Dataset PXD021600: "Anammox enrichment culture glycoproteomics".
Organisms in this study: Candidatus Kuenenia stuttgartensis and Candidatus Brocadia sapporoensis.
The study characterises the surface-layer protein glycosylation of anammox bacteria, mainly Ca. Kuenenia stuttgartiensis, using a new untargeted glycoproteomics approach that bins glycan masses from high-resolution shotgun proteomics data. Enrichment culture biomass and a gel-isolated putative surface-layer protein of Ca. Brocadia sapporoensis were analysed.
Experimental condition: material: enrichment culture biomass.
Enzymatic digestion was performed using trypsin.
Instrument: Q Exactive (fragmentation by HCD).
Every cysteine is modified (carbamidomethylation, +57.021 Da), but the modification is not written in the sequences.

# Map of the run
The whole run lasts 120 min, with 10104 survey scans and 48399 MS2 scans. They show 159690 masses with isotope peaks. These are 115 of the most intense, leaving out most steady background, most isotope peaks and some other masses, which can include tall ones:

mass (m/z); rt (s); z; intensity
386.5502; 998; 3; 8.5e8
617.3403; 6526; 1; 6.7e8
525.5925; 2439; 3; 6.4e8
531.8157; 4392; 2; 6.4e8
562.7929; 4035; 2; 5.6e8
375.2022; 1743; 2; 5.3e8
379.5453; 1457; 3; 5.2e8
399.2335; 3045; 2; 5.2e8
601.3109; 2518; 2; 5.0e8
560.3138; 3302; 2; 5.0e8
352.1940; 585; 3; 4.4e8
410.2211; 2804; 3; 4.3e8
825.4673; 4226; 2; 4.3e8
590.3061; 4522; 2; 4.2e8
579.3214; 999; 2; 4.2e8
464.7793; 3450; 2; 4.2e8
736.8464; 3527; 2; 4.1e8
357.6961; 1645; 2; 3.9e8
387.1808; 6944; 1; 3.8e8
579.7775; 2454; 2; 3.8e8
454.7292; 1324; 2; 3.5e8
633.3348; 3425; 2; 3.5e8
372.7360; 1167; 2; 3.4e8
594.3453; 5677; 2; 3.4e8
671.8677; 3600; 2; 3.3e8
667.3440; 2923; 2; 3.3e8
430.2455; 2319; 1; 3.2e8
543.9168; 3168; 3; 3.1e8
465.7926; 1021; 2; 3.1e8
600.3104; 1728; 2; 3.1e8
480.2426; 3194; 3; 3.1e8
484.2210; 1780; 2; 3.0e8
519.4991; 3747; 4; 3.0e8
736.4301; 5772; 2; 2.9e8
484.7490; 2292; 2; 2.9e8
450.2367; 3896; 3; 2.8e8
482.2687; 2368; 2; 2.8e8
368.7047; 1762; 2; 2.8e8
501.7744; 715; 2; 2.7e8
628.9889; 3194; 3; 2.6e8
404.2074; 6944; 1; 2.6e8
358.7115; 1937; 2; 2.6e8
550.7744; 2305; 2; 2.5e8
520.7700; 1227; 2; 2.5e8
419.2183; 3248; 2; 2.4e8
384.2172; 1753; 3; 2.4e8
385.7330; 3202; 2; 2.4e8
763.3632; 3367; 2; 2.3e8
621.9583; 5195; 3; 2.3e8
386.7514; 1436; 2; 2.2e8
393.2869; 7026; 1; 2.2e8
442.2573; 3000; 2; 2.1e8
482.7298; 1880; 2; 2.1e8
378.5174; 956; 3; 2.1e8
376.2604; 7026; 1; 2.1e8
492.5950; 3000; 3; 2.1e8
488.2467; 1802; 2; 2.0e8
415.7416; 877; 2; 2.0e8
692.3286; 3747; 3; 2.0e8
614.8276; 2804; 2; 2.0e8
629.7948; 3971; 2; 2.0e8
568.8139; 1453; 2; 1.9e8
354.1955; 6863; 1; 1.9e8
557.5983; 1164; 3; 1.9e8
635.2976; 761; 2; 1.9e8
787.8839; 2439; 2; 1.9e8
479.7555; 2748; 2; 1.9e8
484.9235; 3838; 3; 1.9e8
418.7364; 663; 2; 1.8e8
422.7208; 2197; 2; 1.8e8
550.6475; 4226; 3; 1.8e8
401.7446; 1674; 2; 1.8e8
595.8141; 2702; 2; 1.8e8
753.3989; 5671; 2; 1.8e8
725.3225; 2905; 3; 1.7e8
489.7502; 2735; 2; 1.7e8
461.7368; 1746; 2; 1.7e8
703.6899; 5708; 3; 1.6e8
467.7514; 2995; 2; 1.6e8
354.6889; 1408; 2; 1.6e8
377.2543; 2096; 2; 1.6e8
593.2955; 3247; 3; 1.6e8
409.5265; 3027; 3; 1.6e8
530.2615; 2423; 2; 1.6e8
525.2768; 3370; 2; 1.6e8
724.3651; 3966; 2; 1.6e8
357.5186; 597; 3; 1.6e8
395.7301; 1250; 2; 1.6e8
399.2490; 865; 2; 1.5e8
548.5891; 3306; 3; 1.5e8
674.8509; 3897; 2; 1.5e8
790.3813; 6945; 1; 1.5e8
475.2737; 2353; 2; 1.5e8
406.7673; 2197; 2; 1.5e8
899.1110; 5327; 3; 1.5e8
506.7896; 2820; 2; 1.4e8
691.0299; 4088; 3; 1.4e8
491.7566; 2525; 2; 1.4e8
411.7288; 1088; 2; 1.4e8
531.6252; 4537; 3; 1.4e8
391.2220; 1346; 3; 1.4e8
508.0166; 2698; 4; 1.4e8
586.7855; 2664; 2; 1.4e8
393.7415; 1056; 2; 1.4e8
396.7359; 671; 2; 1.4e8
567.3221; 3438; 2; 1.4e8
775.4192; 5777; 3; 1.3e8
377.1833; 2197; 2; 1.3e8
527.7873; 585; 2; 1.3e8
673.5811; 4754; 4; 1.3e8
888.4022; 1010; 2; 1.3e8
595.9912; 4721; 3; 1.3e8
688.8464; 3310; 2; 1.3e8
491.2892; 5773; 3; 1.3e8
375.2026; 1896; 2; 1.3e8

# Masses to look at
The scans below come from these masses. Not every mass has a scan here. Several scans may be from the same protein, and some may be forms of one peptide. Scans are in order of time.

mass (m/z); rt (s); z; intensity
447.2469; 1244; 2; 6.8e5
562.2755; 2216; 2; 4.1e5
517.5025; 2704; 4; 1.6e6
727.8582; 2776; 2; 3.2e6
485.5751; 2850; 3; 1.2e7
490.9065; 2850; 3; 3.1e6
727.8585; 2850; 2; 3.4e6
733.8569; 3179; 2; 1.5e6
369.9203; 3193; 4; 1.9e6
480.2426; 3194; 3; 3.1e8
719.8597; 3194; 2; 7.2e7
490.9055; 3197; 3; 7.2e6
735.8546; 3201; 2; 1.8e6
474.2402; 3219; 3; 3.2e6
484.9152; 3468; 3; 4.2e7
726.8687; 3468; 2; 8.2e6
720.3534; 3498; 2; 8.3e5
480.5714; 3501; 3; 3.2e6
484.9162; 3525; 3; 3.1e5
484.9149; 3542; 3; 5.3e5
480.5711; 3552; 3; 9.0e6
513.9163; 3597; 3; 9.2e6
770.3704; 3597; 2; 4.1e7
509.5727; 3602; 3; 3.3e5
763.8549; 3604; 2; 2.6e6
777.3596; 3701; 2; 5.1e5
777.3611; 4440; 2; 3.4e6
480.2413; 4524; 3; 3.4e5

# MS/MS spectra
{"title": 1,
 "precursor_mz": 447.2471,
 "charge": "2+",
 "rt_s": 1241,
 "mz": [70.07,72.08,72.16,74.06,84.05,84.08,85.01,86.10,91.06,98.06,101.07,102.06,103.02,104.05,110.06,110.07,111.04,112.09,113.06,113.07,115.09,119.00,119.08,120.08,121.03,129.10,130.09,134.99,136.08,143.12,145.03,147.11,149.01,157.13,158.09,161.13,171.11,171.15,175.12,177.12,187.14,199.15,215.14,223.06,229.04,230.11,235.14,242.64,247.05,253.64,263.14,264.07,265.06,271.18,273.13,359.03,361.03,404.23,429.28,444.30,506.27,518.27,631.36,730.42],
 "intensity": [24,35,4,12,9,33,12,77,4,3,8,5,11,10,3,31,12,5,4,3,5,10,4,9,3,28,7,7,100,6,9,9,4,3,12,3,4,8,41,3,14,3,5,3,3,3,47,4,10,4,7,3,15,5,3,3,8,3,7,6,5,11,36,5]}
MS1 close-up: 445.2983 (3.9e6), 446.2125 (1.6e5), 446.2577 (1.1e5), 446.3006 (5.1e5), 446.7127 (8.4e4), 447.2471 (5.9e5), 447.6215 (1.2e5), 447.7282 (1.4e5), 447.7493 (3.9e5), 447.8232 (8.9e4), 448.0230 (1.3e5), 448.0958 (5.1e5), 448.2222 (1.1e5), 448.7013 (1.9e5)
Peak identities: 72.08 (imm V), 74.06 (imm T), 84.05 (imm Q-17), 86.10 (imm L/I), 101.07 (imm Q), 112.09 (imm R-17), 136.08 (imm Y), 158.09 (y_1-17), 175.12 (y_1), 230.11 (internal-QT), 235.14 (a_2), 263.14 (b_2), 404.23 (y_3), 518.27 (y_4), 631.36 (y_5), 730.42 (y_6)
Assignment: YVLNQTR
Estimated probability: 95%
Source protein: Putative outer membrane protein (OMP) (KSMBR1_1628, Q1PZX1, Kuenenia stuttgartiensis)

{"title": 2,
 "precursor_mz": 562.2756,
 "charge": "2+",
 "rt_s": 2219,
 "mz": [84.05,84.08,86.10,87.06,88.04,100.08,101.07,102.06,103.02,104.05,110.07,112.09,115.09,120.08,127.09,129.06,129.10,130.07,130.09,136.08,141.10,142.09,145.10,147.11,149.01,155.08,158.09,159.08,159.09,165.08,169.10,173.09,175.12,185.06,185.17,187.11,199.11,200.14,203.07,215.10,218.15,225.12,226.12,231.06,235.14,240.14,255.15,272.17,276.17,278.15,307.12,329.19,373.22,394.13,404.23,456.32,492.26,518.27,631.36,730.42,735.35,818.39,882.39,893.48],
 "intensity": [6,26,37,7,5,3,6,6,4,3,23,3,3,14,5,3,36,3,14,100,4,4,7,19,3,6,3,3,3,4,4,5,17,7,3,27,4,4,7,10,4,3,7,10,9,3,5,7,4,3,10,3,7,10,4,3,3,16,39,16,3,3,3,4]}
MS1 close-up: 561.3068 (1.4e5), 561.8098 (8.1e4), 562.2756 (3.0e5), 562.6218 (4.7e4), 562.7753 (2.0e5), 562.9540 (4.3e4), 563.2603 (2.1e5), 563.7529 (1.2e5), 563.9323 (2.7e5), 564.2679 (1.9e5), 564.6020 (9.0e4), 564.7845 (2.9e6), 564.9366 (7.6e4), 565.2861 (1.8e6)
Compared with scan 1, the neutral mass is about 230.06 Da heavier. The peaks in common include that scan's y_1, y_3, y_4, y_5 and y_6.
Peak identities: 84.05 (imm Q-17), 86.10 (imm L/I), 87.06 (imm N), 88.04 (a_1), 101.07 (imm Q), 112.09 (imm R-17), 136.08 (imm Y), 158.09 (y_1-17), 175.12 (y_1), 203.07 (a_2), 231.06 (b_2), 276.17 (y_2), 394.13 (b_3), 404.23 (y_3), 518.27 (y_4), 631.36 (y_5), 730.42 (y_6), 893.48 (y_7)
Assignment: DDYVLNQTR
Estimated probability: 99%
Source protein: Putative outer membrane protein (OMP) (KSMBR1_1628, Q1PZX1, Kuenenia stuttgartiensis)

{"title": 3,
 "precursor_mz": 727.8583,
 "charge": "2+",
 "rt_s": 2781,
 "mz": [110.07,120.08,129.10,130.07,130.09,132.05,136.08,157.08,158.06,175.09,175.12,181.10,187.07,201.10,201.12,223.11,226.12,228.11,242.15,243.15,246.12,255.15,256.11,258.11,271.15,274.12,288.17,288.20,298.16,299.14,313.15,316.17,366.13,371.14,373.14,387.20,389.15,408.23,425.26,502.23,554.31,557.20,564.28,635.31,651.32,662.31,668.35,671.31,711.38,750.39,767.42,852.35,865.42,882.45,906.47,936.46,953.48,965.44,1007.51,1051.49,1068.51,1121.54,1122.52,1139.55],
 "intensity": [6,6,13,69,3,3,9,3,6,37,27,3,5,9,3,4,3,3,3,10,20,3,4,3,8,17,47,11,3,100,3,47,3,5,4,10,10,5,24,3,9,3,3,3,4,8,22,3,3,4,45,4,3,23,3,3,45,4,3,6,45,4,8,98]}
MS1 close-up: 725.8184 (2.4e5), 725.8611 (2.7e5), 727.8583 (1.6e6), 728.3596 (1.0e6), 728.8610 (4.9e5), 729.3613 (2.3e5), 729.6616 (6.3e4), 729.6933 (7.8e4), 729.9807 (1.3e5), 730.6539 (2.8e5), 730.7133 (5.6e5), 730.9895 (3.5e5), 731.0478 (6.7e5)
Peak identities: 110.07 (imm H), 175.12 (y_1), 187.07 (internal-AD), 246.12 (internal-W[+15.9949]A-28), 258.11 (internal-ADA), 274.12 (internal-W[+15.9949]A), 288.17 (a_2), 288.20 (y_2), 298.16 (b_2-18), 316.17 (b_2), 373.14 (internal-ADAD), 387.20 (b_3), 389.15 (internal-W[+15.9949]AD), 408.23 (y_3-17), 425.26 (y_3), 502.23 (b_4), 554.31 (y_4), 651.32 (y_5-17), 662.31 (y_11-18^2), 668.35 (y_5), 671.31 (y_11^2), 750.39 (y_6-17), 767.42 (y_6), 865.42 (y_7-17), 882.45 (y_7), 936.46 (y_8-17), 953.48 (y_8), 1051.49 (y_9-17), 1068.51 (y_9), 1121.54 (y_10-18), 1122.52 (y_10-17), 1139.55 (y_10)
Assignment: LW[+15.9949]ADADVNEHLR
Estimated probability: 90%
Source protein: Putative outer membrane protein (OMP) (KSMBR1_1628, Q1PZX1, Kuenenia stuttgartiensis)

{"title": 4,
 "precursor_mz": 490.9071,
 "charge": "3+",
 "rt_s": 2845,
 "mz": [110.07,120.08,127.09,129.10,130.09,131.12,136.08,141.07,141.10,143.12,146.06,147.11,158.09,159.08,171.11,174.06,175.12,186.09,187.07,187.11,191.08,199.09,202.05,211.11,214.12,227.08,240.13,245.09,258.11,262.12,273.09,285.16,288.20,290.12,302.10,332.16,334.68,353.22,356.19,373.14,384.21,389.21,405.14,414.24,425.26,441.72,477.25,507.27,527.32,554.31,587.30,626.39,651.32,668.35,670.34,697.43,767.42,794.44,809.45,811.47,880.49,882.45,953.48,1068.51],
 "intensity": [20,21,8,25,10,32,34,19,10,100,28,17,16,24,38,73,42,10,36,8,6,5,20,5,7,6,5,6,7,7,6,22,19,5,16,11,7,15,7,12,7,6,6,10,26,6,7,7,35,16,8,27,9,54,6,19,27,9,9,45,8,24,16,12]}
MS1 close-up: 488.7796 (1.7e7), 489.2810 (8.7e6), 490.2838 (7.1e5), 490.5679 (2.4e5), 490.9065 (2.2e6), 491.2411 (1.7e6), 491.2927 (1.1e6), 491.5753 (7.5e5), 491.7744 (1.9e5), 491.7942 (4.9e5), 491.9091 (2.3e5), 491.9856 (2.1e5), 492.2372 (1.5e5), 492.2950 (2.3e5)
Compared with scan 3, this peptide measures about 16.00 Da heavier. The peaks in common include that scan's y_2, y_3, y_4, y_5, y_6, y_7, y_8 and y_9. Moved by the same mass: that scan's b_2 to 332.16.
Peak identities: 110.07 (imm H), 158.09 (y_1-17), 175.12 (y_1), 258.11 (internal-ADA), 288.20 (y_2), 302.10 (internal-DAD), 332.16 (b_2), 334.68 (y_5^2), 373.14 (internal-ADAD), 384.21 (y_6^2), 405.14 (internal-W[+31.9898]AD), 425.26 (y_3), 441.72 (y_7^2), 477.25 (y_8^2), 554.31 (y_4), 651.32 (y_5-17), 668.35 (y_5), 767.42 (y_6), 882.45 (y_7), 953.48 (y_8), 1068.51 (y_9)
Assignment: LW[+31.9898]ADADVNEHLR
Estimated probability: 90%
Source protein: Putative outer membrane protein (OMP) (KSMBR1_1628, Q1PZX1, Kuenenia stuttgartiensis)

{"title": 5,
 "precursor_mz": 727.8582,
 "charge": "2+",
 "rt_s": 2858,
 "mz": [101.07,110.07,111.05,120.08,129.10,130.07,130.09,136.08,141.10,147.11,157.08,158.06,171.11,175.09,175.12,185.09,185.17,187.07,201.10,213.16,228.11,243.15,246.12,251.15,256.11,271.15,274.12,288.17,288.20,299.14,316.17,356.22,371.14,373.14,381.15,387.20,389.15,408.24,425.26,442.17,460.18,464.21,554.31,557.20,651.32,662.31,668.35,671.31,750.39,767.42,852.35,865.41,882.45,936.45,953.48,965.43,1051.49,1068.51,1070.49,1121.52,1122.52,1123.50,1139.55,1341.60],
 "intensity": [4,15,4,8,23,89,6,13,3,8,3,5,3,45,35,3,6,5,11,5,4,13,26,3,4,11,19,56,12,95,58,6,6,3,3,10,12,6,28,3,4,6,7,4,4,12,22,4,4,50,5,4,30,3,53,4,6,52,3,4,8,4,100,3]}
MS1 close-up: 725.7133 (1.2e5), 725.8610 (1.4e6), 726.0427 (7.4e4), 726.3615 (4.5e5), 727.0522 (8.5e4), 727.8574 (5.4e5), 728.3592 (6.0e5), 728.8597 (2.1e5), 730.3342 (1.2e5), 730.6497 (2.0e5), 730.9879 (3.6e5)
Same precursor as scan 3. The peaks in common include scan 3's y_4, y_5, y_6, y_7, y_8, y_9, y_10 and y_11^2.
Peak identities: 110.07 (imm H), 175.12 (y_1), 187.07 (internal-AD), 246.12 (internal-W[+15.9949]A-28), 251.15 (internal-HL), 274.12 (internal-W[+15.9949]A), 288.17 (a_2), 288.20 (y_2), 316.17 (b_2), 373.14 (internal-ADAD), 381.15 (internal-NEH), 387.20 (b_3), 389.15 (internal-W[+15.9949]AD), 408.24 (y_3-17), 425.26 (y_3), 460.18 (internal-W[+15.9949]ADA), 554.31 (y_4), 651.32 (y_5-17), 662.31 (y_11-18^2), 668.35 (y_5), 671.31 (y_11^2), 750.39 (y_6-17), 767.42 (y_6), 882.45 (y_7), 936.45 (y_8-17), 953.48 (y_8), 1051.49 (y_9-17), 1068.51 (y_9), 1122.52 (y_10-17), 1139.55 (y_10)
Assignment: LW[+15.9949]ADADVNEHLR
Estimated probability: 90%
Source protein: Putative outer membrane protein (OMP) (KSMBR1_1628, Q1PZX1, Kuenenia stuttgartiensis)

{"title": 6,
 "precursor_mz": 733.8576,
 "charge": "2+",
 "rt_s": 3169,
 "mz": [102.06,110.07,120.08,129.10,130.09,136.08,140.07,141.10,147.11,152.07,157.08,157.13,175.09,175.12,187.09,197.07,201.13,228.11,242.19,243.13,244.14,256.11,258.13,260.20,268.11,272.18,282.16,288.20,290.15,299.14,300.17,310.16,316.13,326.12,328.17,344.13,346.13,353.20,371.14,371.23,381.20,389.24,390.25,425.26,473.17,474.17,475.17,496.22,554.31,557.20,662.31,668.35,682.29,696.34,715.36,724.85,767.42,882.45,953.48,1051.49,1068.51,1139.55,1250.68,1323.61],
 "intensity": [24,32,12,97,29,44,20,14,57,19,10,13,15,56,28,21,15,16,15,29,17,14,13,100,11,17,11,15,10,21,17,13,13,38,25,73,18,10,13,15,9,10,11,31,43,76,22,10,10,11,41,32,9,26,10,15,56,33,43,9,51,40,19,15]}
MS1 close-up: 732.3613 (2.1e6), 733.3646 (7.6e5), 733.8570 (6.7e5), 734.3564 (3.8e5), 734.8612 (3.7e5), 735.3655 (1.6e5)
Against scan 4, this peptide measures about 4.00 Da lighter. The peaks in common include that scan's y_2, y_3, y_4, y_5, y_6, y_7, y_8 and y_9. Moved by the same mass: scan 4's b_2 to 328.17.
Peak identities: 102.06 (imm E), 110.07 (imm H), 175.12 (y_1), 288.20 (y_2), 300.17 (a_2), 310.16 (b_2-18), 328.17 (b_2), 381.20 (b_3-18), 425.26 (y_3), 496.22 (b_4-18), 554.31 (y_4), 668.35 (y_5), 682.29 (b_6-18), 724.85 (parent-18^2), 767.42 (y_6), 882.45 (y_7), 953.48 (y_8), 1051.49 (y_9-17), 1068.51 (y_9), 1139.55 (y_10)
Assignment: [+27.9949]-LWADADVNEHLR
Estimated probability: 65%
Source protein: Putative outer membrane protein (OMP) (KSMBR1_1628, Q1PZX1, Kuenenia stuttgartiensis), if the peptide is right

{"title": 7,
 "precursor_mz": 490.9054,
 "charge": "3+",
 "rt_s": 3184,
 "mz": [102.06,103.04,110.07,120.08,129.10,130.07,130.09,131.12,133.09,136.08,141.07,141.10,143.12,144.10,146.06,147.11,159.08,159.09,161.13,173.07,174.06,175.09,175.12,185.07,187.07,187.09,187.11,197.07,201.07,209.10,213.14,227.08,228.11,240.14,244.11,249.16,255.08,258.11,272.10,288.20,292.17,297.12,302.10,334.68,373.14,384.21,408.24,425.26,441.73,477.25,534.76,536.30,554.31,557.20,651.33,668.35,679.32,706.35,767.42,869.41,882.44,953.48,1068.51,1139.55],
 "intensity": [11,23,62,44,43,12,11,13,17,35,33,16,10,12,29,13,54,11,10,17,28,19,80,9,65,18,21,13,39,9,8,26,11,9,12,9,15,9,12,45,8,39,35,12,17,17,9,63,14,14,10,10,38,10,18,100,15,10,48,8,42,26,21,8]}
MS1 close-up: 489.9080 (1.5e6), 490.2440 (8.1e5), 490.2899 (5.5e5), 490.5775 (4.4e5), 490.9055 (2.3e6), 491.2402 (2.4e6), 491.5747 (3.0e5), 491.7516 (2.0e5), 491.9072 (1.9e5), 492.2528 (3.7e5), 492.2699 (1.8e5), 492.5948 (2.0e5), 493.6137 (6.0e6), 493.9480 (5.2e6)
The same precursor as scan 4, but 6 min later. Recurring here: that scan's y_5^2, y_6, y_6^2, y_7, y_7^2, y_8, y_8^2 and y_9.
Peak identities: 102.06 (imm E), 110.07 (imm H), 159.08 (internal-AD-28), 159.09 (imm W), 175.12 (y_1), 187.07 (internal-AD), 213.14 (y_3^2), 288.20 (y_2), 302.10 (internal-DAD), 334.68 (y_5^2), 373.14 (internal-ADAD), 384.21 (y_6^2), 408.24 (y_3-17), 425.26 (y_3), 441.73 (y_7^2), 477.25 (y_8^2), 534.76 (y_9^2), 536.30 (y_4-18), 554.31 (y_4), 651.33 (y_5-17), 668.35 (y_5), 679.32 (y_11^2), 767.42 (y_6), 882.44 (y_7), 953.48 (y_8), 1068.51 (y_9), 1139.55 (y_10)
Assignment: LW[+31.9898]ADADVNEHLR
Estimated probability: 90%
Source protein: Putative outer membrane protein (OMP) (KSMBR1_1628, Q1PZX1, Kuenenia stuttgartiensis)

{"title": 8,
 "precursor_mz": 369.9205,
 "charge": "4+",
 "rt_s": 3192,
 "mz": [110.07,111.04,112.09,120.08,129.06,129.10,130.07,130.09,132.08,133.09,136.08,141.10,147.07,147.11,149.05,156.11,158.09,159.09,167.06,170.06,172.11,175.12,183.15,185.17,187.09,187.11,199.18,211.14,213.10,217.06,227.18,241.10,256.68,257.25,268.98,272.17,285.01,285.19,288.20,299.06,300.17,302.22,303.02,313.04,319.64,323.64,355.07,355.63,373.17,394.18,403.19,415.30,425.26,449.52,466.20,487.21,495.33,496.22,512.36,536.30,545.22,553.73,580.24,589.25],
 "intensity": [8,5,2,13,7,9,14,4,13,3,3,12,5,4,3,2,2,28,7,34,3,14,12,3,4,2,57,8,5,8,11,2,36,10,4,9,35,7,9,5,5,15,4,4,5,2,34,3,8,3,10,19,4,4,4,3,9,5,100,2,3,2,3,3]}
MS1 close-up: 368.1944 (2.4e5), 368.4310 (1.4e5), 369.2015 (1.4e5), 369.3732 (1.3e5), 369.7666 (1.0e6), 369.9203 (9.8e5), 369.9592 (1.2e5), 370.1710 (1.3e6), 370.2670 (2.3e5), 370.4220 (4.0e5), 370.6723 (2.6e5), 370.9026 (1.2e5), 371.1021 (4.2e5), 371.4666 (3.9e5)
Compared with scan 4, the neutral mass is about 5.95 Da heavier. The peaks in common include scan 4's y_1, y_2 and y_3.
Peak identities: 110.07 (imm H), 112.09 (imm R-17), 158.09 (y_1-17), 159.09 (imm W), 175.12 (y_1), 272.17 (a_2), 288.20 (y_2), 300.17 (b_2), 394.18 (y_6-18^2), 403.19 (y_6^2), 425.26 (y_3), 487.21 (y_8-18^2), 496.22 (y_8^2), 545.22 (y_9-17^2), 553.73 (y_9^2), 580.24 (y_10-18^2), 589.25 (y_10^2)
Assignment: LWADADVNEHLR with a calcium ion in place of two protons (+37.947 Da); the site is not settled
Estimated probability: 75%
Source protein: Putative outer membrane protein (OMP) (KSMBR1_1628, Q1PZX1, Kuenenia stuttgartiensis), if the peptide is right

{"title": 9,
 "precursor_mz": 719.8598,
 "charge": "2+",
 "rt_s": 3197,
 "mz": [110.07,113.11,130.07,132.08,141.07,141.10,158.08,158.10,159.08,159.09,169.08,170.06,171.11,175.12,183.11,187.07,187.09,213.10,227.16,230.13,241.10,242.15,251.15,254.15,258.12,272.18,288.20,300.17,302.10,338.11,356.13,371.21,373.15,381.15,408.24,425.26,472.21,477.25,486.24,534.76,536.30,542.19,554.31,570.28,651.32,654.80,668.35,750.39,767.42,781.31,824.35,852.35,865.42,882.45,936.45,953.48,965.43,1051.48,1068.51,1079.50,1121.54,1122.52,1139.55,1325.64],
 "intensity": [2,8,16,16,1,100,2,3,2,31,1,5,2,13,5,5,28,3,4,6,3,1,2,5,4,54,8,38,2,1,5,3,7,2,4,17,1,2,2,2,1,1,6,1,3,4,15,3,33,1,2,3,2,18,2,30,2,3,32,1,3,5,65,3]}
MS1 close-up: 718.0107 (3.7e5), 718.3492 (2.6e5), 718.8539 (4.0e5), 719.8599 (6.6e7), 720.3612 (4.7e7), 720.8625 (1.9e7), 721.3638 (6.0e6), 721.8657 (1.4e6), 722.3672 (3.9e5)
Against scan 5, the neutral mass is about 16.00 Da lighter. The peaks in common include that scan's y_3, y_4, y_5, y_6, y_7, y_8, y_9 and y_10. Moved by the same mass: that scan's b_2 to 300.17, b_3 to 371.21.
Peak identities: 110.07 (imm H), 159.08 (internal-AD-28), 159.09 (imm W), 175.12 (y_1), 187.07 (internal-AD), 230.13 (internal-WA-28), 251.15 (internal-HL), 258.12 (internal-WA), 272.18 (a_2), 288.20 (y_2), 300.17 (b_2), 302.10 (internal-DAD), 371.21 (b_3), 373.15 (internal-WAD), 381.15 (internal-NEH), 408.24 (y_3-17), 425.26 (y_3), 477.25 (y_8^2), 486.24 (b_4), 534.76 (y_9^2), 536.30 (y_4-18), 554.31 (y_4), 570.28 (y_10^2), 651.32 (y_5-17), 654.80 (y_11-17^2), 668.35 (y_5), 750.39 (y_6-17), 767.42 (y_6), 865.42 (y_7-17), 882.45 (y_7), 936.45 (y_8-17), 953.48 (y_8), 1051.48 (y_9-17), 1068.51 (y_9), 1121.54 (y_10-18), 1122.52 (y_10-17), 1139.55 (y_10)
Assignment: LWADADVNEHLR
Estimated probability: 99%
Source protein: Putative outer membrane protein (OMP) (KSMBR1_1628, Q1PZX1, Kuenenia stuttgartiensis)

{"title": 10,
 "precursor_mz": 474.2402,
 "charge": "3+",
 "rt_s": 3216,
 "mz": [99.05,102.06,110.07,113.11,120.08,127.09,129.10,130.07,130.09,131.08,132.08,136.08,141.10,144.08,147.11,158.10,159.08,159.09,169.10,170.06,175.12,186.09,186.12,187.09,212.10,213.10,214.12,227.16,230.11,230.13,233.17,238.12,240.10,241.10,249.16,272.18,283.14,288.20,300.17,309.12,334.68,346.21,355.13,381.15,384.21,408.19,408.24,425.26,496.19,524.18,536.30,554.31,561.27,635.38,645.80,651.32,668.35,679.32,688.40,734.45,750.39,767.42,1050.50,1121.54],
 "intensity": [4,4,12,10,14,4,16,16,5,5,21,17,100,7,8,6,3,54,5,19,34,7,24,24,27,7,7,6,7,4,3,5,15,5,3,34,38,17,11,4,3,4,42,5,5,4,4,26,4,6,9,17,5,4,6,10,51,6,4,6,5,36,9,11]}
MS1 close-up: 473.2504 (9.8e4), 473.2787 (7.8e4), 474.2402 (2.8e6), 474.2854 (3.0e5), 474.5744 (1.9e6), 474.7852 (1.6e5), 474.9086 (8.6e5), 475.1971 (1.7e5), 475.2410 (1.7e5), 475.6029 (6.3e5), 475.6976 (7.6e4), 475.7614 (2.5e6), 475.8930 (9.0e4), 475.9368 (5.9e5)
Peak identities: 102.06 (imm E), 110.07 (imm H), 159.09 (imm W), 175.12 (y_1), 186.12 (internal-VN-28), 214.12 (internal-VN), 240.10 (internal-AD[-18.0106]A), 272.18 (a_2), 288.20 (y_2), 300.17 (b_2), 334.68 (y_5^2), 355.13 (internal-AD[-18.0106]AD), 381.15 (internal-NEH), 384.21 (y_6^2), 408.24 (y_3-17), 425.26 (y_3), 554.31 (y_4), 561.27 (y_10^2), 645.80 (y_11-17^2), 651.32 (y_5-17), 668.35 (y_5), 750.39 (y_6-17), 767.42 (y_6), 1050.50 (y_9), 1121.54 (y_10)
Assignment: LWAD[-18.0106]ADVNEHLR
Estimated probability: 45%
Other candidates: LWADAD[-18.0106]VNEHLR 45%
The fragments leave the site open.
Source protein: Putative outer membrane protein (OMP) (KSMBR1_1628, Q1PZX1, Kuenenia stuttgartiensis)

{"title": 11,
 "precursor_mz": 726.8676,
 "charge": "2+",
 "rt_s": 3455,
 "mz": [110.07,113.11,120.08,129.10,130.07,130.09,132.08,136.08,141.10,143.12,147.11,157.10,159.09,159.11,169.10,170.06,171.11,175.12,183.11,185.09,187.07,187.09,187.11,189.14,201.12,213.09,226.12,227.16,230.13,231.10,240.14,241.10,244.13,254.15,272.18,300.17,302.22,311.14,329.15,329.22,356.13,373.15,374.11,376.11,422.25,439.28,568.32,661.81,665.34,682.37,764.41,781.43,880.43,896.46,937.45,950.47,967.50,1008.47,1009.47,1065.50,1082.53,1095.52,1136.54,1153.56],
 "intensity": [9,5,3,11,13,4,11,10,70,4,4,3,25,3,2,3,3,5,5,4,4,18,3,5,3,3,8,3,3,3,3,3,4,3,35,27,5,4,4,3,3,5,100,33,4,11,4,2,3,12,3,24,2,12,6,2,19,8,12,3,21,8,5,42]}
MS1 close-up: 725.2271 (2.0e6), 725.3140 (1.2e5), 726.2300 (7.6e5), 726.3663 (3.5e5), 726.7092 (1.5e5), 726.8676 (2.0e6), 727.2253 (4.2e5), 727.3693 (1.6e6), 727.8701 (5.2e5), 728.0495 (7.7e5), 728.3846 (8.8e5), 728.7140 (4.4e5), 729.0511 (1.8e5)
Against scan 9, this peptide measures about 14.02 Da heavier. The peaks in common include that scan's b_2. Shifted by that mass: that scan's y_1 to 189.14, y_2 to 302.22, y_3 to 439.28, y_4 to 568.32, y_5 to 682.37.
Peak identities: 110.07 (imm H), 159.09 (imm W), 187.07 (internal-AD), 189.14 (y_1), 272.18 (a_2), 300.17 (b_2), 302.22 (y_2), 329.15 (internal-DVN), 422.25 (y_3-17), 439.28 (y_3), 568.32 (y_4), 661.81 (y_11-17^2), 665.34 (y_5-17), 682.37 (y_5), 764.41 (y_6-17), 781.43 (y_6), 896.46 (y_7), 950.47 (y_8-17), 967.50 (y_8), 1065.50 (y_9-17), 1082.53 (y_9), 1136.54 (y_10-17), 1153.56 (y_10)
Assignment: LWADADVNEHLR[+14.0157]
Estimated probability: 85%
Source protein: Putative outer membrane protein (OMP) (KSMBR1_1628, Q1PZX1, Kuenenia stuttgartiensis)

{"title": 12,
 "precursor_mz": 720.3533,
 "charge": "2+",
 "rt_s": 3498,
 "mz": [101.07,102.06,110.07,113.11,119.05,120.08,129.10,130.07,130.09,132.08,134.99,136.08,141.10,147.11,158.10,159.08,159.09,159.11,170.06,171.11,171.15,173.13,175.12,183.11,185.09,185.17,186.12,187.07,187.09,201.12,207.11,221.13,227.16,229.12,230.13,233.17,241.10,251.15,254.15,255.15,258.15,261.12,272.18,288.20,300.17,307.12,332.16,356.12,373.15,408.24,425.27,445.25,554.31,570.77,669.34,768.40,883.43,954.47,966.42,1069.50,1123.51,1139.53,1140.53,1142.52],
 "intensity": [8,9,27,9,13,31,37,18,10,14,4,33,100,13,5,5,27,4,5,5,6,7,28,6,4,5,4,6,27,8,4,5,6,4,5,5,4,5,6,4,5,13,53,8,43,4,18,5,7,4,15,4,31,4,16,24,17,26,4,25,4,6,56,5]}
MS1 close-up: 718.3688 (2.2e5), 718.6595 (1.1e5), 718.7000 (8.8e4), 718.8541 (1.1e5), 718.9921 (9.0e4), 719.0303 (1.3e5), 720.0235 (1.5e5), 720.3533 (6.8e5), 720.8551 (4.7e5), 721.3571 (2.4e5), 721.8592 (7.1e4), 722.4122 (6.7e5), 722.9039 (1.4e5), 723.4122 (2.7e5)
Against scan 9, the neutral mass is about 0.99 Da heavier. Recurring here: that scan's b_2, y_1, y_2, y_3 and y_4. Shifted by that mass: that scan's y_5 to 669.34, y_6 to 768.40, y_7 to 883.43, y_8 to 954.47, y_9 to 1069.50.
Peak identities: 102.06 (imm E), 110.07 (imm H), 158.10 (y_1-17), 159.08 (internal-AD-28), 159.09 (imm W), 175.12 (y_1), 187.07 (internal-AD), 251.15 (internal-HL), 272.18 (a_2), 288.20 (y_2), 300.17 (b_2), 373.15 (internal-WAD), 408.24 (y_3-17), 425.27 (y_3), 554.31 (y_4), 570.77 (y_10^2), 669.34 (y_5), 768.40 (y_6), 883.43 (y_7), 954.47 (y_8), 1069.50 (y_9), 1123.51 (y_10-17), 1140.53 (y_10)
Assignment: LWADADVN[+0.9840]EHLR
Estimated probability: 98%
Source protein: Putative outer membrane protein (OMP) (KSMBR1_1628, Q1PZX1, Kuenenia stuttgartiensis)

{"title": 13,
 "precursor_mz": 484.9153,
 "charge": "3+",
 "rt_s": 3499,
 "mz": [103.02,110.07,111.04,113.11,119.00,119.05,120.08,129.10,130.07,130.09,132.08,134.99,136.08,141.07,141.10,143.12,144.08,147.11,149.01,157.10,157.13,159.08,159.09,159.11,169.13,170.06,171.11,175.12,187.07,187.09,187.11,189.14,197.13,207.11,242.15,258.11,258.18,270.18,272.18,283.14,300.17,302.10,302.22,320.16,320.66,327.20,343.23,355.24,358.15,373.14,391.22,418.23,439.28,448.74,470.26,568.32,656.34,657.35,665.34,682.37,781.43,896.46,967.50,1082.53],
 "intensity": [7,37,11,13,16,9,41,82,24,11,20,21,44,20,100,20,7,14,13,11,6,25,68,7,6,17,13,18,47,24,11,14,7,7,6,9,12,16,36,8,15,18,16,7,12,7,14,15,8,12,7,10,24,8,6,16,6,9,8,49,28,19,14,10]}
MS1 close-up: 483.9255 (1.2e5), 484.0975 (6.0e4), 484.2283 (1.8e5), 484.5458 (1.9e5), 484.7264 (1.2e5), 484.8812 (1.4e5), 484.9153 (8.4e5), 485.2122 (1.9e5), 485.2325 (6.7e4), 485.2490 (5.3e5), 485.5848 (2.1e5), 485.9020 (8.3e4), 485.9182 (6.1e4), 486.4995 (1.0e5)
The same neutral mass as scan 11, in a different charge state. Recurring here: that scan's y_2, y_3, y_4, y_5, y_6, y_7, y_8 and y_9.
Peak identities: 110.07 (imm H), 159.09 (imm W), 189.14 (y_1), 272.18 (a_2), 300.17 (b_2), 302.10 (internal-DAD), 302.22 (y_2), 373.14 (internal-ADAD), 391.22 (y_6^2), 439.28 (y_3), 448.74 (y_7^2), 568.32 (y_4), 665.34 (y_5-17), 682.37 (y_5), 781.43 (y_6), 896.46 (y_7), 967.50 (y_8), 1082.53 (y_9)
Assignment: LWADADVNEHLR[+14.0157]
Estimated probability: 85%
Source protein: Putative outer membrane protein (OMP) (KSMBR1_1628, Q1PZX1, Kuenenia stuttgartiensis)

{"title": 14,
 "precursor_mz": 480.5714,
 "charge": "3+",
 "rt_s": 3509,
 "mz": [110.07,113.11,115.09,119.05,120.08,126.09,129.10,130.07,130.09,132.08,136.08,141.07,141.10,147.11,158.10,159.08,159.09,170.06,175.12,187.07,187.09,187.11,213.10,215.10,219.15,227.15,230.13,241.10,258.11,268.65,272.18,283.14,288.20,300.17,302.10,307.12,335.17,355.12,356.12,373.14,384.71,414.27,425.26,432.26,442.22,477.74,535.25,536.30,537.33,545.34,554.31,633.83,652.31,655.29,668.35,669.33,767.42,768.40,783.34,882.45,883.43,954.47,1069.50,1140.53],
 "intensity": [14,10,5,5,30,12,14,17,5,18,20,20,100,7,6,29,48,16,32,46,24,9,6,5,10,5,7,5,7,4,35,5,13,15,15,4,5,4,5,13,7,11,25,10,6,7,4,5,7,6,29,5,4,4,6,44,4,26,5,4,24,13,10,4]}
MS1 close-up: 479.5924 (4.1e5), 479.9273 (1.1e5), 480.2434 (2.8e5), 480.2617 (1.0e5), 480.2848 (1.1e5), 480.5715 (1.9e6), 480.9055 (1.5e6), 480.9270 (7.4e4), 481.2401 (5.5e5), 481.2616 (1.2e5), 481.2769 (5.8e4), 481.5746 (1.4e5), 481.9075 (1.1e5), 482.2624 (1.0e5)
The same neutral mass as scan 12, in a different charge state and at about the same time. Recurring here: scan 12's y_3, y_4, y_5, y_6, y_7, y_8, y_9 and y_10.
Peak identities: 110.07 (imm H), 159.08 (internal-AD-28), 159.09 (imm W), 175.12 (y_1), 187.07 (internal-AD), 187.11 (internal-DV-28), 215.10 (internal-DV), 268.65 (y_4-18^2), 272.18 (a_2), 288.20 (y_2), 300.17 (b_2), 302.10 (internal-DAD), 335.17 (y_5^2), 373.14 (internal-ADAD), 384.71 (y_6^2), 425.26 (y_3), 442.22 (y_7^2), 477.74 (y_8^2), 535.25 (y_9^2), 536.30 (y_4-18), 554.31 (y_4), 652.31 (y_5-17), 669.33 (y_5), 768.40 (y_6), 883.43 (y_7), 954.47 (y_8), 1069.50 (y_9), 1140.53 (y_10)
Assignment: LWADADVN[+0.9840]EHLR
Estimated probability: 98%
Source protein: Putative outer membrane protein (OMP) (KSMBR1_1628, Q1PZX1, Kuenenia stuttgartiensis)

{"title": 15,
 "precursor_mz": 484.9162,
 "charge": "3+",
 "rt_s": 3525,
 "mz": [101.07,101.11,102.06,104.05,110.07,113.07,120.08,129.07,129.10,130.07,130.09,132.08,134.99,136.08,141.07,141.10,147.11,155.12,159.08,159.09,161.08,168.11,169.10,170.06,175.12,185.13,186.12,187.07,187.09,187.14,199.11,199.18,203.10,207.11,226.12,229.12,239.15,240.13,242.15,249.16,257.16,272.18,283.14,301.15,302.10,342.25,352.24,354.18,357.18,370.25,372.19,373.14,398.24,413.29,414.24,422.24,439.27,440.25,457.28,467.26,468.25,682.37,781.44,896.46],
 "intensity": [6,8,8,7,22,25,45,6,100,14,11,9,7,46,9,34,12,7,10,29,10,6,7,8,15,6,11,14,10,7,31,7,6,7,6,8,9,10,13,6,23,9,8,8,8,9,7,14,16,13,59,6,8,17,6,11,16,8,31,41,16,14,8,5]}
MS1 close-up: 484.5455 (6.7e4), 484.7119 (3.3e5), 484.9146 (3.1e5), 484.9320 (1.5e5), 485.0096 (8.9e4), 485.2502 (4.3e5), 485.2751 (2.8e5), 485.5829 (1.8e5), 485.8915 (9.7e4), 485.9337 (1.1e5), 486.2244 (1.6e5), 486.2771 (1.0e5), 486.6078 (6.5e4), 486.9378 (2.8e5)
Peak identities: 110.07 (imm H), 159.09 (imm W), 175.12 (y_1), 272.18 (a_2), 682.37 (y_5), 781.44 (y_6), 896.46 (y_7)
Assignment: LWADADVNE[+14.0157]HLR
Estimated probability: 25%
Other candidates: LWADADVNEHLR[+14.0157] 5%
The fragments leave the site open.
Source protein: Putative outer membrane protein (OMP) (KSMBR1_1628, Q1PZX1, Kuenenia stuttgartiensis), if the peptide is right

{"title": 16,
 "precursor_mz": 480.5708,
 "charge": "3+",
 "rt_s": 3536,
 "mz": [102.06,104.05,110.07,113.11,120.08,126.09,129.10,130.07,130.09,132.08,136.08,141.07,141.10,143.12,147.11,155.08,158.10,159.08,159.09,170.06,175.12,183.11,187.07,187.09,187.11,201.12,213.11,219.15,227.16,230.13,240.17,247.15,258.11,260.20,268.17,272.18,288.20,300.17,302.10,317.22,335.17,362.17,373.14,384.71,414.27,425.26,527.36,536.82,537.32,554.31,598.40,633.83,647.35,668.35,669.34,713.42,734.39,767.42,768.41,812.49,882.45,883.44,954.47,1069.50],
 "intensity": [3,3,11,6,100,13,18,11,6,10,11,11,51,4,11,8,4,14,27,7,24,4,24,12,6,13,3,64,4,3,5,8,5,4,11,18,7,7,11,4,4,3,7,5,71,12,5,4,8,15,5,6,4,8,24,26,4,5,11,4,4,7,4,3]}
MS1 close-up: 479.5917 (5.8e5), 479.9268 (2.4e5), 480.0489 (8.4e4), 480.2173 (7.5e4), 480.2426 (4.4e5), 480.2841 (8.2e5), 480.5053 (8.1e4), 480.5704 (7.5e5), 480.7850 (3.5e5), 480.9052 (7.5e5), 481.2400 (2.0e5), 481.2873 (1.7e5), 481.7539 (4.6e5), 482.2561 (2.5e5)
Same neutral mass as scan 12, at another charge. Shared peaks include scan 12's y_2, y_3, y_4, y_5, y_6, y_7, y_8 and y_9.
Peak identities: 102.06 (imm E), 110.07 (imm H), 158.10 (y_1-17), 159.09 (imm W), 175.12 (y_1), 272.18 (a_2), 288.20 (y_2), 300.17 (b_2), 302.10 (internal-DAD), 335.17 (y_5^2), 373.14 (internal-ADAD), 384.71 (y_6^2), 425.26 (y_3), 554.31 (y_4), 669.34 (y_5), 768.41 (y_6), 883.44 (y_7), 954.47 (y_8), 1069.50 (y_9)
Assignment: LWADADVN[+0.9840]EHLR
Estimated probability: 98%
Source protein: Putative outer membrane protein (OMP) (KSMBR1_1628, Q1PZX1, Kuenenia stuttgartiensis)

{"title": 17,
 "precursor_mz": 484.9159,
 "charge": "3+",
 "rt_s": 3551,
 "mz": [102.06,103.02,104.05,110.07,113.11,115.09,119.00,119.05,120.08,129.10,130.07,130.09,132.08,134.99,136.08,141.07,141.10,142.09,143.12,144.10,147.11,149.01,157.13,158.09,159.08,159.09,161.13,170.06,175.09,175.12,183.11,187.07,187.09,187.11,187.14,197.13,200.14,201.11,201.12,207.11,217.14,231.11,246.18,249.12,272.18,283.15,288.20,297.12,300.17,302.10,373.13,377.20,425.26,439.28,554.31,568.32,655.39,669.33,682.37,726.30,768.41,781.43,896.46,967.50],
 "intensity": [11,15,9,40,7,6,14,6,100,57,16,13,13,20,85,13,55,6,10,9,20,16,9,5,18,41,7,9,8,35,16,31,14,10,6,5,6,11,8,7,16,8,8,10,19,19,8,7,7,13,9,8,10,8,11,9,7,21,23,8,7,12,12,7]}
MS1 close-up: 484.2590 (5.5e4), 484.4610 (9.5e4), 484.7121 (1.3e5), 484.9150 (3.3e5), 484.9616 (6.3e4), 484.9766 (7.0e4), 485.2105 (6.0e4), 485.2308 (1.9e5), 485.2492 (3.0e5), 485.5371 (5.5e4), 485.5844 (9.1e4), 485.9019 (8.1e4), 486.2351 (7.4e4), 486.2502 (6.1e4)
The same precursor as scan 13. A modification may sit on another residue here, which would move the fragments between the two sites. The peaks in common include that scan's b_2, y_4, y_5, y_6, y_7 and y_8.
Peak identities: 110.07 (imm H), 158.09 (y_1-17), 159.09 (imm W), 175.12 (y_1), 272.18 (a_2), 288.20 (y_2), 300.17 (b_2), 302.10 (internal-DAD), 425.26 (y_3), 568.32 (y_4), 682.37 (y_5), 781.43 (y_6), 896.46 (y_7), 967.50 (y_8)
Assignment: LWADADVNE[+14.0157]HLR
Estimated probability: 80%
Source protein: Putative outer membrane protein (OMP) (KSMBR1_1628, Q1PZX1, Kuenenia stuttgartiensis), if the peptide is right

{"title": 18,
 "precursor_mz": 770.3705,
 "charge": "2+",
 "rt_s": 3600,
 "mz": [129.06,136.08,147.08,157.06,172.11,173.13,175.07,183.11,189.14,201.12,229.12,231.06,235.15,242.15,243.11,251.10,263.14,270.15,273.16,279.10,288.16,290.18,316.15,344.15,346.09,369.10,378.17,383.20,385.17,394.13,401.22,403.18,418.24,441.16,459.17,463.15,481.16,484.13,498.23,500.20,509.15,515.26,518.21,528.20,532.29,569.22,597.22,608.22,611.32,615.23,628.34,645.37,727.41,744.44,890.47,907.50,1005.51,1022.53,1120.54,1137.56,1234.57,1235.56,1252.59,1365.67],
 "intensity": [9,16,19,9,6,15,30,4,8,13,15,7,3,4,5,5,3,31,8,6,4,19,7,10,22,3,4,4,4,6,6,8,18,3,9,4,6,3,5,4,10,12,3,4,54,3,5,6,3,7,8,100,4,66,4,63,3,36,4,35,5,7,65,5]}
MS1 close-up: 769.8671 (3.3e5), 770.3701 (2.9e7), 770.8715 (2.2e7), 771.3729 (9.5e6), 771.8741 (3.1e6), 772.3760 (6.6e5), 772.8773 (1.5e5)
Peak identities: 136.08 (imm Y), 147.08 (a_2), 157.06 (b_2-18), 172.11 (y_1-17), 173.13 (internal-SI-28), 175.07 (b_2), 183.11 (internal-SI-18), 189.14 (y_1), 201.12 (internal-SI), 229.12 (internal-ID), 231.06 (internal-DD), 235.15 (internal-YV-28), 243.11 (internal-NQ), 251.10 (internal-DY-28), 263.14 (internal-YV), 270.15 (b_3-18), 273.16 (y_2-17), 279.10 (internal-DY), 288.16 (b_3), 290.18 (y_2), 316.15 (internal-SID), 344.15 (internal-IDD), 346.09 (internal-DDD), 378.17 (internal-DYV), 385.17 (b_4-18), 394.13 (internal-DDY), 401.22 (y_3-17), 403.18 (b_4), 418.24 (y_3), 459.17 (internal-IDDD), 500.20 (b_5-18), 509.15 (internal-DDDY), 515.26 (y_4-17), 518.21 (b_5), 532.29 (y_4), 615.23 (b_6-18), 628.34 (y_5-17), 645.37 (y_5), 727.41 (y_6-17), 744.44 (y_6), 890.47 (y_7-17), 907.50 (y_7), 1005.51 (y_8-17), 1022.53 (y_8), 1120.54 (y_9-17), 1137.56 (y_9), 1234.57 (y_10-18), 1235.56 (y_10-17), 1252.59 (y_10), 1365.67 (y_11)
Assignment: SSIDDDYVLNQTR[+14.0157]
Estimated probability: 90%
Source protein: Putative outer membrane protein (OMP) (KSMBR1_1628, Q1PZX1, Kuenenia stuttgartiensis)

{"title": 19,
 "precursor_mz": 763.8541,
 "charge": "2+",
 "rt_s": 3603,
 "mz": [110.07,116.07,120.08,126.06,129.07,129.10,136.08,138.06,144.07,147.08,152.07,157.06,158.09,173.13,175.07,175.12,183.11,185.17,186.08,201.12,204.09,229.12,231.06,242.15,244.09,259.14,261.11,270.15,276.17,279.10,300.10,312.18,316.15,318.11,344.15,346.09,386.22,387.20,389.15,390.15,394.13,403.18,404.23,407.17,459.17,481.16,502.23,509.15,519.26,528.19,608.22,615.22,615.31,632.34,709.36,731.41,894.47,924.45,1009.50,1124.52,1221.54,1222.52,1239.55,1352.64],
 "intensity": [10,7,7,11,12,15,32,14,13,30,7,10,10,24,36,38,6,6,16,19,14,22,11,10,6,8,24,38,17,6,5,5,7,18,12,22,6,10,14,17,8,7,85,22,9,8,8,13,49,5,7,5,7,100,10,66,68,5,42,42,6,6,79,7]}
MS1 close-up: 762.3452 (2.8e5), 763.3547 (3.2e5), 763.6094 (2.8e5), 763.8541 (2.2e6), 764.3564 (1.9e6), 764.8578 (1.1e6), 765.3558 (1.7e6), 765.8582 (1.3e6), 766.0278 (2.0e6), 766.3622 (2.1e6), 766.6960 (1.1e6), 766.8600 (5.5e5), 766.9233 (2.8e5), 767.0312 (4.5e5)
Relative to scan 18, this peptide measures about 13.03 Da lighter. The peaks in common include that scan's b_2 and b_4. Shifted by that mass: that scan's y_4 to 519.26, y_5 to 632.34, y_6 to 731.41, y_7 to 894.47, y_8 to 1009.50.
Peak identities: 136.08 (imm Y), 147.08 (a_2), 157.06 (b_2-18), 158.09 (y_1-17), 173.13 (internal-SI-28), 175.07 (b_2), 175.12 (y_1), 183.11 (internal-SI-18), 201.12 (internal-SI), 229.12 (internal-ID), 231.06 (internal-DD), 244.09 (internal-N[+0.9840]Q), 259.14 (y_2-17), 270.15 (b_3-18), 276.17 (y_2), 279.10 (internal-DY), 316.15 (internal-SID), 344.15 (internal-IDD), 346.09 (internal-DDD), 386.22 (y_3-18), 387.20 (y_3-17), 394.13 (internal-DDY), 403.18 (b_4), 404.23 (y_3), 459.17 (internal-IDDD), 502.23 (y_4-17), 509.15 (internal-DDDY), 519.26 (y_4), 615.22 (b_6-18), 615.31 (y_5-17), 632.34 (y_5), 731.41 (y_6), 894.47 (y_7), 1009.50 (y_8), 1124.52 (y_9), 1221.54 (y_10-18), 1222.52 (y_10-17), 1239.55 (y_10), 1352.64 (y_11)
Assignment: SSIDDDYVLN[+0.9840]QTR
Estimated probability: 99%
Source protein: Putative outer membrane protein (OMP) (KSMBR1_1628, Q1PZX1, Kuenenia stuttgartiensis)

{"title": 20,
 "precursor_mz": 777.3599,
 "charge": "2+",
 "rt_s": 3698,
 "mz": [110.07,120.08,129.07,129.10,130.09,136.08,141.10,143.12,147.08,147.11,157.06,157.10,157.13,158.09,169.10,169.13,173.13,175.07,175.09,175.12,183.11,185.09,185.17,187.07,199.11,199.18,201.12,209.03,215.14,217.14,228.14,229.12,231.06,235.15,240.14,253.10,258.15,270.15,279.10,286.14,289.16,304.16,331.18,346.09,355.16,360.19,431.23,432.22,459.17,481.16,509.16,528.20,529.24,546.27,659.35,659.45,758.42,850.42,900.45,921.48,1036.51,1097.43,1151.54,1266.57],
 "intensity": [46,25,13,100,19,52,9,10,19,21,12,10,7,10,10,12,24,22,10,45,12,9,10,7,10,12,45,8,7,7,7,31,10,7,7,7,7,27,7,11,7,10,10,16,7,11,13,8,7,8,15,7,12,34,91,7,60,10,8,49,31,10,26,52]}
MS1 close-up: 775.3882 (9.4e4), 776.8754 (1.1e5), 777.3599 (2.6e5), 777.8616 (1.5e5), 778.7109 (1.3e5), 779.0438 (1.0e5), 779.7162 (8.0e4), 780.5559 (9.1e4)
Compared with scan 18, this peptide measures about 13.98 Da heavier. Recurring here: that scan's b_2. Shifted by that mass: scan 18's y_2 to 304.16, y_3 to 432.22, y_4 to 546.27, y_5 to 659.35, y_6 to 758.42.
Peak identities: 136.08 (imm Y), 147.08 (a_2), 157.06 (b_2-18), 158.09 (y_1-17), 173.13 (internal-SI-28), 175.07 (b_2), 175.12 (y_1), 183.11 (internal-SI-18), 201.12 (internal-SI), 228.14 (internal-LN), 229.12 (internal-ID), 231.06 (internal-DD), 270.15 (b_3-18), 279.10 (internal-DY), 304.16 (y_2), 346.09 (internal-DDD), 432.22 (y_3), 459.17 (internal-IDDD), 509.16 (internal-DDDY), 529.24 (y_4-17), 546.27 (y_4), 659.35 (y_5), 758.42 (y_6), 921.48 (y_7), 1036.51 (y_8), 1151.54 (y_9), 1266.57 (y_10)
Assignment: SSIDDDYVLNQT[+27.9949]R
Estimated probability: 90%
Source protein: Putative outer membrane protein (OMP) (KSMBR1_1628, Q1PZX1, Kuenenia stuttgartiensis)

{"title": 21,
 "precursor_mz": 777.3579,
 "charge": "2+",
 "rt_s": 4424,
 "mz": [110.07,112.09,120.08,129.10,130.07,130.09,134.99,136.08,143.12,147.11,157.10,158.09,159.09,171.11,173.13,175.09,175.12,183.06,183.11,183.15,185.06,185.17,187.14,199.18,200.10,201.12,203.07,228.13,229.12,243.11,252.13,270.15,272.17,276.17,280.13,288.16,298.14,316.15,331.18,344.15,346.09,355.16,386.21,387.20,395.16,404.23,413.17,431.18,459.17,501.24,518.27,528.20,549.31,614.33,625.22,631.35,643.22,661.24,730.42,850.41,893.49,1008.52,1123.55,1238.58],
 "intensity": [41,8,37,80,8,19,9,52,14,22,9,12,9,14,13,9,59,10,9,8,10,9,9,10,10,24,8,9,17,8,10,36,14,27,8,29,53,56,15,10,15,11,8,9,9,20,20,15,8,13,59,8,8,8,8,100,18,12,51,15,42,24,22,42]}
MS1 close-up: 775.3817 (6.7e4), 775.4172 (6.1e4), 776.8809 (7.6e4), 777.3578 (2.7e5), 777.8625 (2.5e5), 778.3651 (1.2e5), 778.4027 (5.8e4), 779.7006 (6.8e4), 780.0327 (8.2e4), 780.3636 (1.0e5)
Relative to scan 19, the neutral mass is about 27.01 Da heavier. The peaks in common include scan 19's y_1, y_2 and y_3.
Peak identities: 112.09 (imm R-17), 136.08 (imm Y), 158.09 (y_1-17), 173.13 (internal-SI-28), 175.12 (y_1), 183.11 (internal-SI-18), 185.06 (b_2-18), 201.12 (internal-SI), 203.07 (b_2), 228.13 (internal-LN), 229.12 (internal-ID), 243.11 (internal-NQ), 276.17 (y_2), 288.16 (a_3), 298.14 (b_3-18), 316.15 (b_3), 344.15 (internal-IDD), 346.09 (internal-DDD), 386.21 (y_3-18), 387.20 (y_3-17), 404.23 (y_3), 413.17 (b_4-18), 431.18 (b_4), 459.17 (internal-IDDD), 501.24 (y_4-17), 518.27 (y_4), 528.20 (b_5-18), 614.33 (y_5-17), 631.35 (y_5), 643.22 (b_6-18), 661.24 (b_6), 730.42 (y_6), 893.49 (y_7), 1008.52 (y_8), 1123.55 (y_9), 1238.58 (y_10)
Assignment: [+27.9949]-SSIDDDYVLNQTR
Estimated probability: 85%
Source protein: Putative outer membrane protein (OMP) (KSMBR1_1628, Q1PZX1, Kuenenia stuttgartiensis)

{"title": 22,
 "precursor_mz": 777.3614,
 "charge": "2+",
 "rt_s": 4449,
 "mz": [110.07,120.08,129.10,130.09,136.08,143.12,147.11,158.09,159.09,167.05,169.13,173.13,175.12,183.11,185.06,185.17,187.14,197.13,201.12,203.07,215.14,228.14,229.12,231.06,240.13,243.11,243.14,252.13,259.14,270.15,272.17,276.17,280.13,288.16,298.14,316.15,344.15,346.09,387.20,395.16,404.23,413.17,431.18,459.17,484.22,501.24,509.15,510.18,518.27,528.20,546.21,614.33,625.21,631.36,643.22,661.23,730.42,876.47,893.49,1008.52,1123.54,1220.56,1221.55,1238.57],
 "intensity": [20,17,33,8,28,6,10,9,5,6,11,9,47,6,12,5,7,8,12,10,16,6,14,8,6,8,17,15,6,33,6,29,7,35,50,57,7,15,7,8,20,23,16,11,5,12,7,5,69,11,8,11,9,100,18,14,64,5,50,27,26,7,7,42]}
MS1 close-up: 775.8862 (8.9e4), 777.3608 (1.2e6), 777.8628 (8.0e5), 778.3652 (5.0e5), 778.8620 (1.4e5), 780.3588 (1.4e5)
Same precursor as scan 21 and at about the same time. The peaks in common include scan 21's y_3, y_4, y_5, y_6, y_7, y_8, y_9 and y_10.
Peak identities: 136.08 (imm Y), 158.09 (y_1-17), 173.13 (internal-SI-28), 175.12 (y_1), 183.11 (internal-SI-18), 185.06 (b_2-18), 201.12 (internal-SI), 203.07 (b_2), 228.14 (internal-LN), 229.12 (internal-ID), 231.06 (internal-DD), 243.11 (internal-NQ), 259.14 (y_2-17), 276.17 (y_2), 288.16 (a_3), 298.14 (b_3-18), 316.15 (b_3), 344.15 (internal-IDD), 346.09 (internal-DDD), 387.20 (y_3-17), 404.23 (y_3), 413.17 (b_4-18), 431.18 (b_4), 459.17 (internal-IDDD), 501.24 (y_4-17), 509.15 (internal-DDDY), 518.27 (y_4), 528.20 (b_5-18), 546.21 (b_5), 614.33 (y_5-17), 631.36 (y_5), 643.22 (b_6-18), 661.23 (b_6), 730.42 (y_6), 876.47 (y_7-17), 893.49 (y_7), 1008.52 (y_8), 1123.54 (y_9), 1220.56 (y_10-18), 1221.55 (y_10-17), 1238.57 (y_10)
Assignment: [+27.9949]-SSIDDDYVLNQTR
Estimated probability: 85%
Source protein: Putative outer membrane protein (OMP) (KSMBR1_1628, Q1PZX1, Kuenenia stuttgartiensis)

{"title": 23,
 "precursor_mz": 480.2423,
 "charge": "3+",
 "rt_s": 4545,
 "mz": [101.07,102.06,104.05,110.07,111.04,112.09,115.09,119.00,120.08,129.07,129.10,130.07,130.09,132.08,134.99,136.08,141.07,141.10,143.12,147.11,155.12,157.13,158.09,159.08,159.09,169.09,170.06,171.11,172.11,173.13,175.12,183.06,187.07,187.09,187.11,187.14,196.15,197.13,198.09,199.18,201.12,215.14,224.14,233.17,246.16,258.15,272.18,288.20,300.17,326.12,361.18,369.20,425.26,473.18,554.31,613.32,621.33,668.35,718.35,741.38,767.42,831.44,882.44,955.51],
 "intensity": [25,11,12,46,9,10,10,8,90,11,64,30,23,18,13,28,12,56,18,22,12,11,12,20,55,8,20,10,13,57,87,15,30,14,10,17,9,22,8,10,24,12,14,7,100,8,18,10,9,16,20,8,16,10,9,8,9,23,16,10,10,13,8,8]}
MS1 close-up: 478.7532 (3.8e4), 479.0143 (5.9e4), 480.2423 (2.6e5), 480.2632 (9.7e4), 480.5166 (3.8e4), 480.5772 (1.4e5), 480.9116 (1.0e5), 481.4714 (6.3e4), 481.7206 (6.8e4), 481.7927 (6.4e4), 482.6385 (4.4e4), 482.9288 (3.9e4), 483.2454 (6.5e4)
Same neutral mass as scan 9, in a different charge state, but 22 min later. Recurring here: that scan's b_2, y_1, y_2, y_3, y_4, y_5 and y_6.
Peak identities: 102.06 (imm E), 110.07 (imm H), 112.09 (imm R-17), 158.09 (y_1-17), 159.09 (imm W), 175.12 (y_1), 272.18 (a_2), 288.20 (y_2), 300.17 (b_2), 425.26 (y_3), 554.31 (y_4), 668.35 (y_5), 767.42 (y_6)
Assignment: LWADADVNEHLR
Estimated probability: 98%
Source protein: Putative outer membrane protein (OMP) (KSMBR1_1628, Q1PZX1, Kuenenia stuttgartiensis)
Another precursor seems to contribute: SLGLITIQMLHGR/3 at m/z 480.28, with 201.12 (b_2), 258.15 (b_3), 369.20 (y_3), 613.32 (y_5), 741.38 (y_6)

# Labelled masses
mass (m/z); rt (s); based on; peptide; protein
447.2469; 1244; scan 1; YVLNQTR; Putative outer membrane protein (OMP) (Q1PZX1)
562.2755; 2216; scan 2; DDYVLNQTR; Putative outer membrane protein (OMP) (Q1PZX1)
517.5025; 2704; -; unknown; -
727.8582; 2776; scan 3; LW[+15.9949]ADADVNEHLR; Putative outer membrane protein (OMP) (Q1PZX1)
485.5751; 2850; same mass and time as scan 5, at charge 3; LW[+15.9949]ADADVNEHLR; Putative outer membrane protein (OMP) (Q1PZX1)
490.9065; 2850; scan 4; LW[+31.9898]ADADVNEHLR; Putative outer membrane protein (OMP) (Q1PZX1)
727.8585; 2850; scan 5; LW[+15.9949]ADADVNEHLR; Putative outer membrane protein (OMP) (Q1PZX1)
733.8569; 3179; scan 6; [+27.9949]-LWADADVNEHLR (uncertain); Putative outer membrane protein (OMP) (Q1PZX1), if the peptide is right
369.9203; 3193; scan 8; LWADADVNEHLR plus a calcium ion in place of two protons (+37.947 Da), site not determined (uncertain); Putative outer membrane protein (OMP) (Q1PZX1), if the peptide is right
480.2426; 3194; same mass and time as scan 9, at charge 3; LWADADVNEHLR; Putative outer membrane protein (OMP) (Q1PZX1)
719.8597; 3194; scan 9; LWADADVNEHLR; Putative outer membrane protein (OMP) (Q1PZX1)
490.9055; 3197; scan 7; LW[+31.9898]ADADVNEHLR; Putative outer membrane protein (OMP) (Q1PZX1)
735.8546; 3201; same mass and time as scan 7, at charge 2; LW[+31.9898]ADADVNEHLR; Putative outer membrane protein (OMP) (Q1PZX1)
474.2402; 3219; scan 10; LWAD[-18.0106]ADVNEHLR (site uncertain); Putative outer membrane protein (OMP) (Q1PZX1)
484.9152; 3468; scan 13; LWADADVNEHLR[+14.0157]; Putative outer membrane protein (OMP) (Q1PZX1)
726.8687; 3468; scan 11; LWADADVNEHLR[+14.0157]; Putative outer membrane protein (OMP) (Q1PZX1)
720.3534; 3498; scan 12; LWADADVN[+0.9840]EHLR; Putative outer membrane protein (OMP) (Q1PZX1)
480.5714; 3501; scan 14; LWADADVN[+0.9840]EHLR; Putative outer membrane protein (OMP) (Q1PZX1)
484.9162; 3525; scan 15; LWADADVNE[+14.0157]HLR (only a guess); Putative outer membrane protein (OMP) (Q1PZX1), if the peptide is right
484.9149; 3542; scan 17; LWADADVNE[+14.0157]HLR (uncertain); Putative outer membrane protein (OMP) (Q1PZX1), if the peptide is right
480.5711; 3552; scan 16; LWADADVN[+0.9840]EHLR; Putative outer membrane protein (OMP) (Q1PZX1)
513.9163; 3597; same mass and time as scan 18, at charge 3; SSIDDDYVLNQTR[+14.0157]; Putative outer membrane protein (OMP) (Q1PZX1)
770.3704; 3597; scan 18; SSIDDDYVLNQTR[+14.0157]; Putative outer membrane protein (OMP) (Q1PZX1)
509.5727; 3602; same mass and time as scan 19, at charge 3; SSIDDDYVLN[+0.9840]QTR; Putative outer membrane protein (OMP) (Q1PZX1)
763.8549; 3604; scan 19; SSIDDDYVLN[+0.9840]QTR; Putative outer membrane protein (OMP) (Q1PZX1)
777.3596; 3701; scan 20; SSIDDDYVLNQT[+27.9949]R; Putative outer membrane protein (OMP) (Q1PZX1)
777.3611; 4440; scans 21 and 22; [+27.9949]-SSIDDDYVLNQTR; Putative outer membrane protein (OMP) (Q1PZX1)
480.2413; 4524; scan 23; LWADADVNEHLR; Putative outer membrane protein (OMP) (Q1PZX1)

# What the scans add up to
- Scans 1, 2, 3, 4, 5, 7, 9, 10, 11, 12, 13, 14, 16, 18, 19, 20, 21, 22 and 23: 4 peptides of Putative outer membrane protein (OMP) (KSMBR1_1628, Q1PZX1, Kuenenia stuttgartiensis). These scans cover residues 163-187 of its 556 residues. Scans 6, 8, 15 and 17 may belong here too.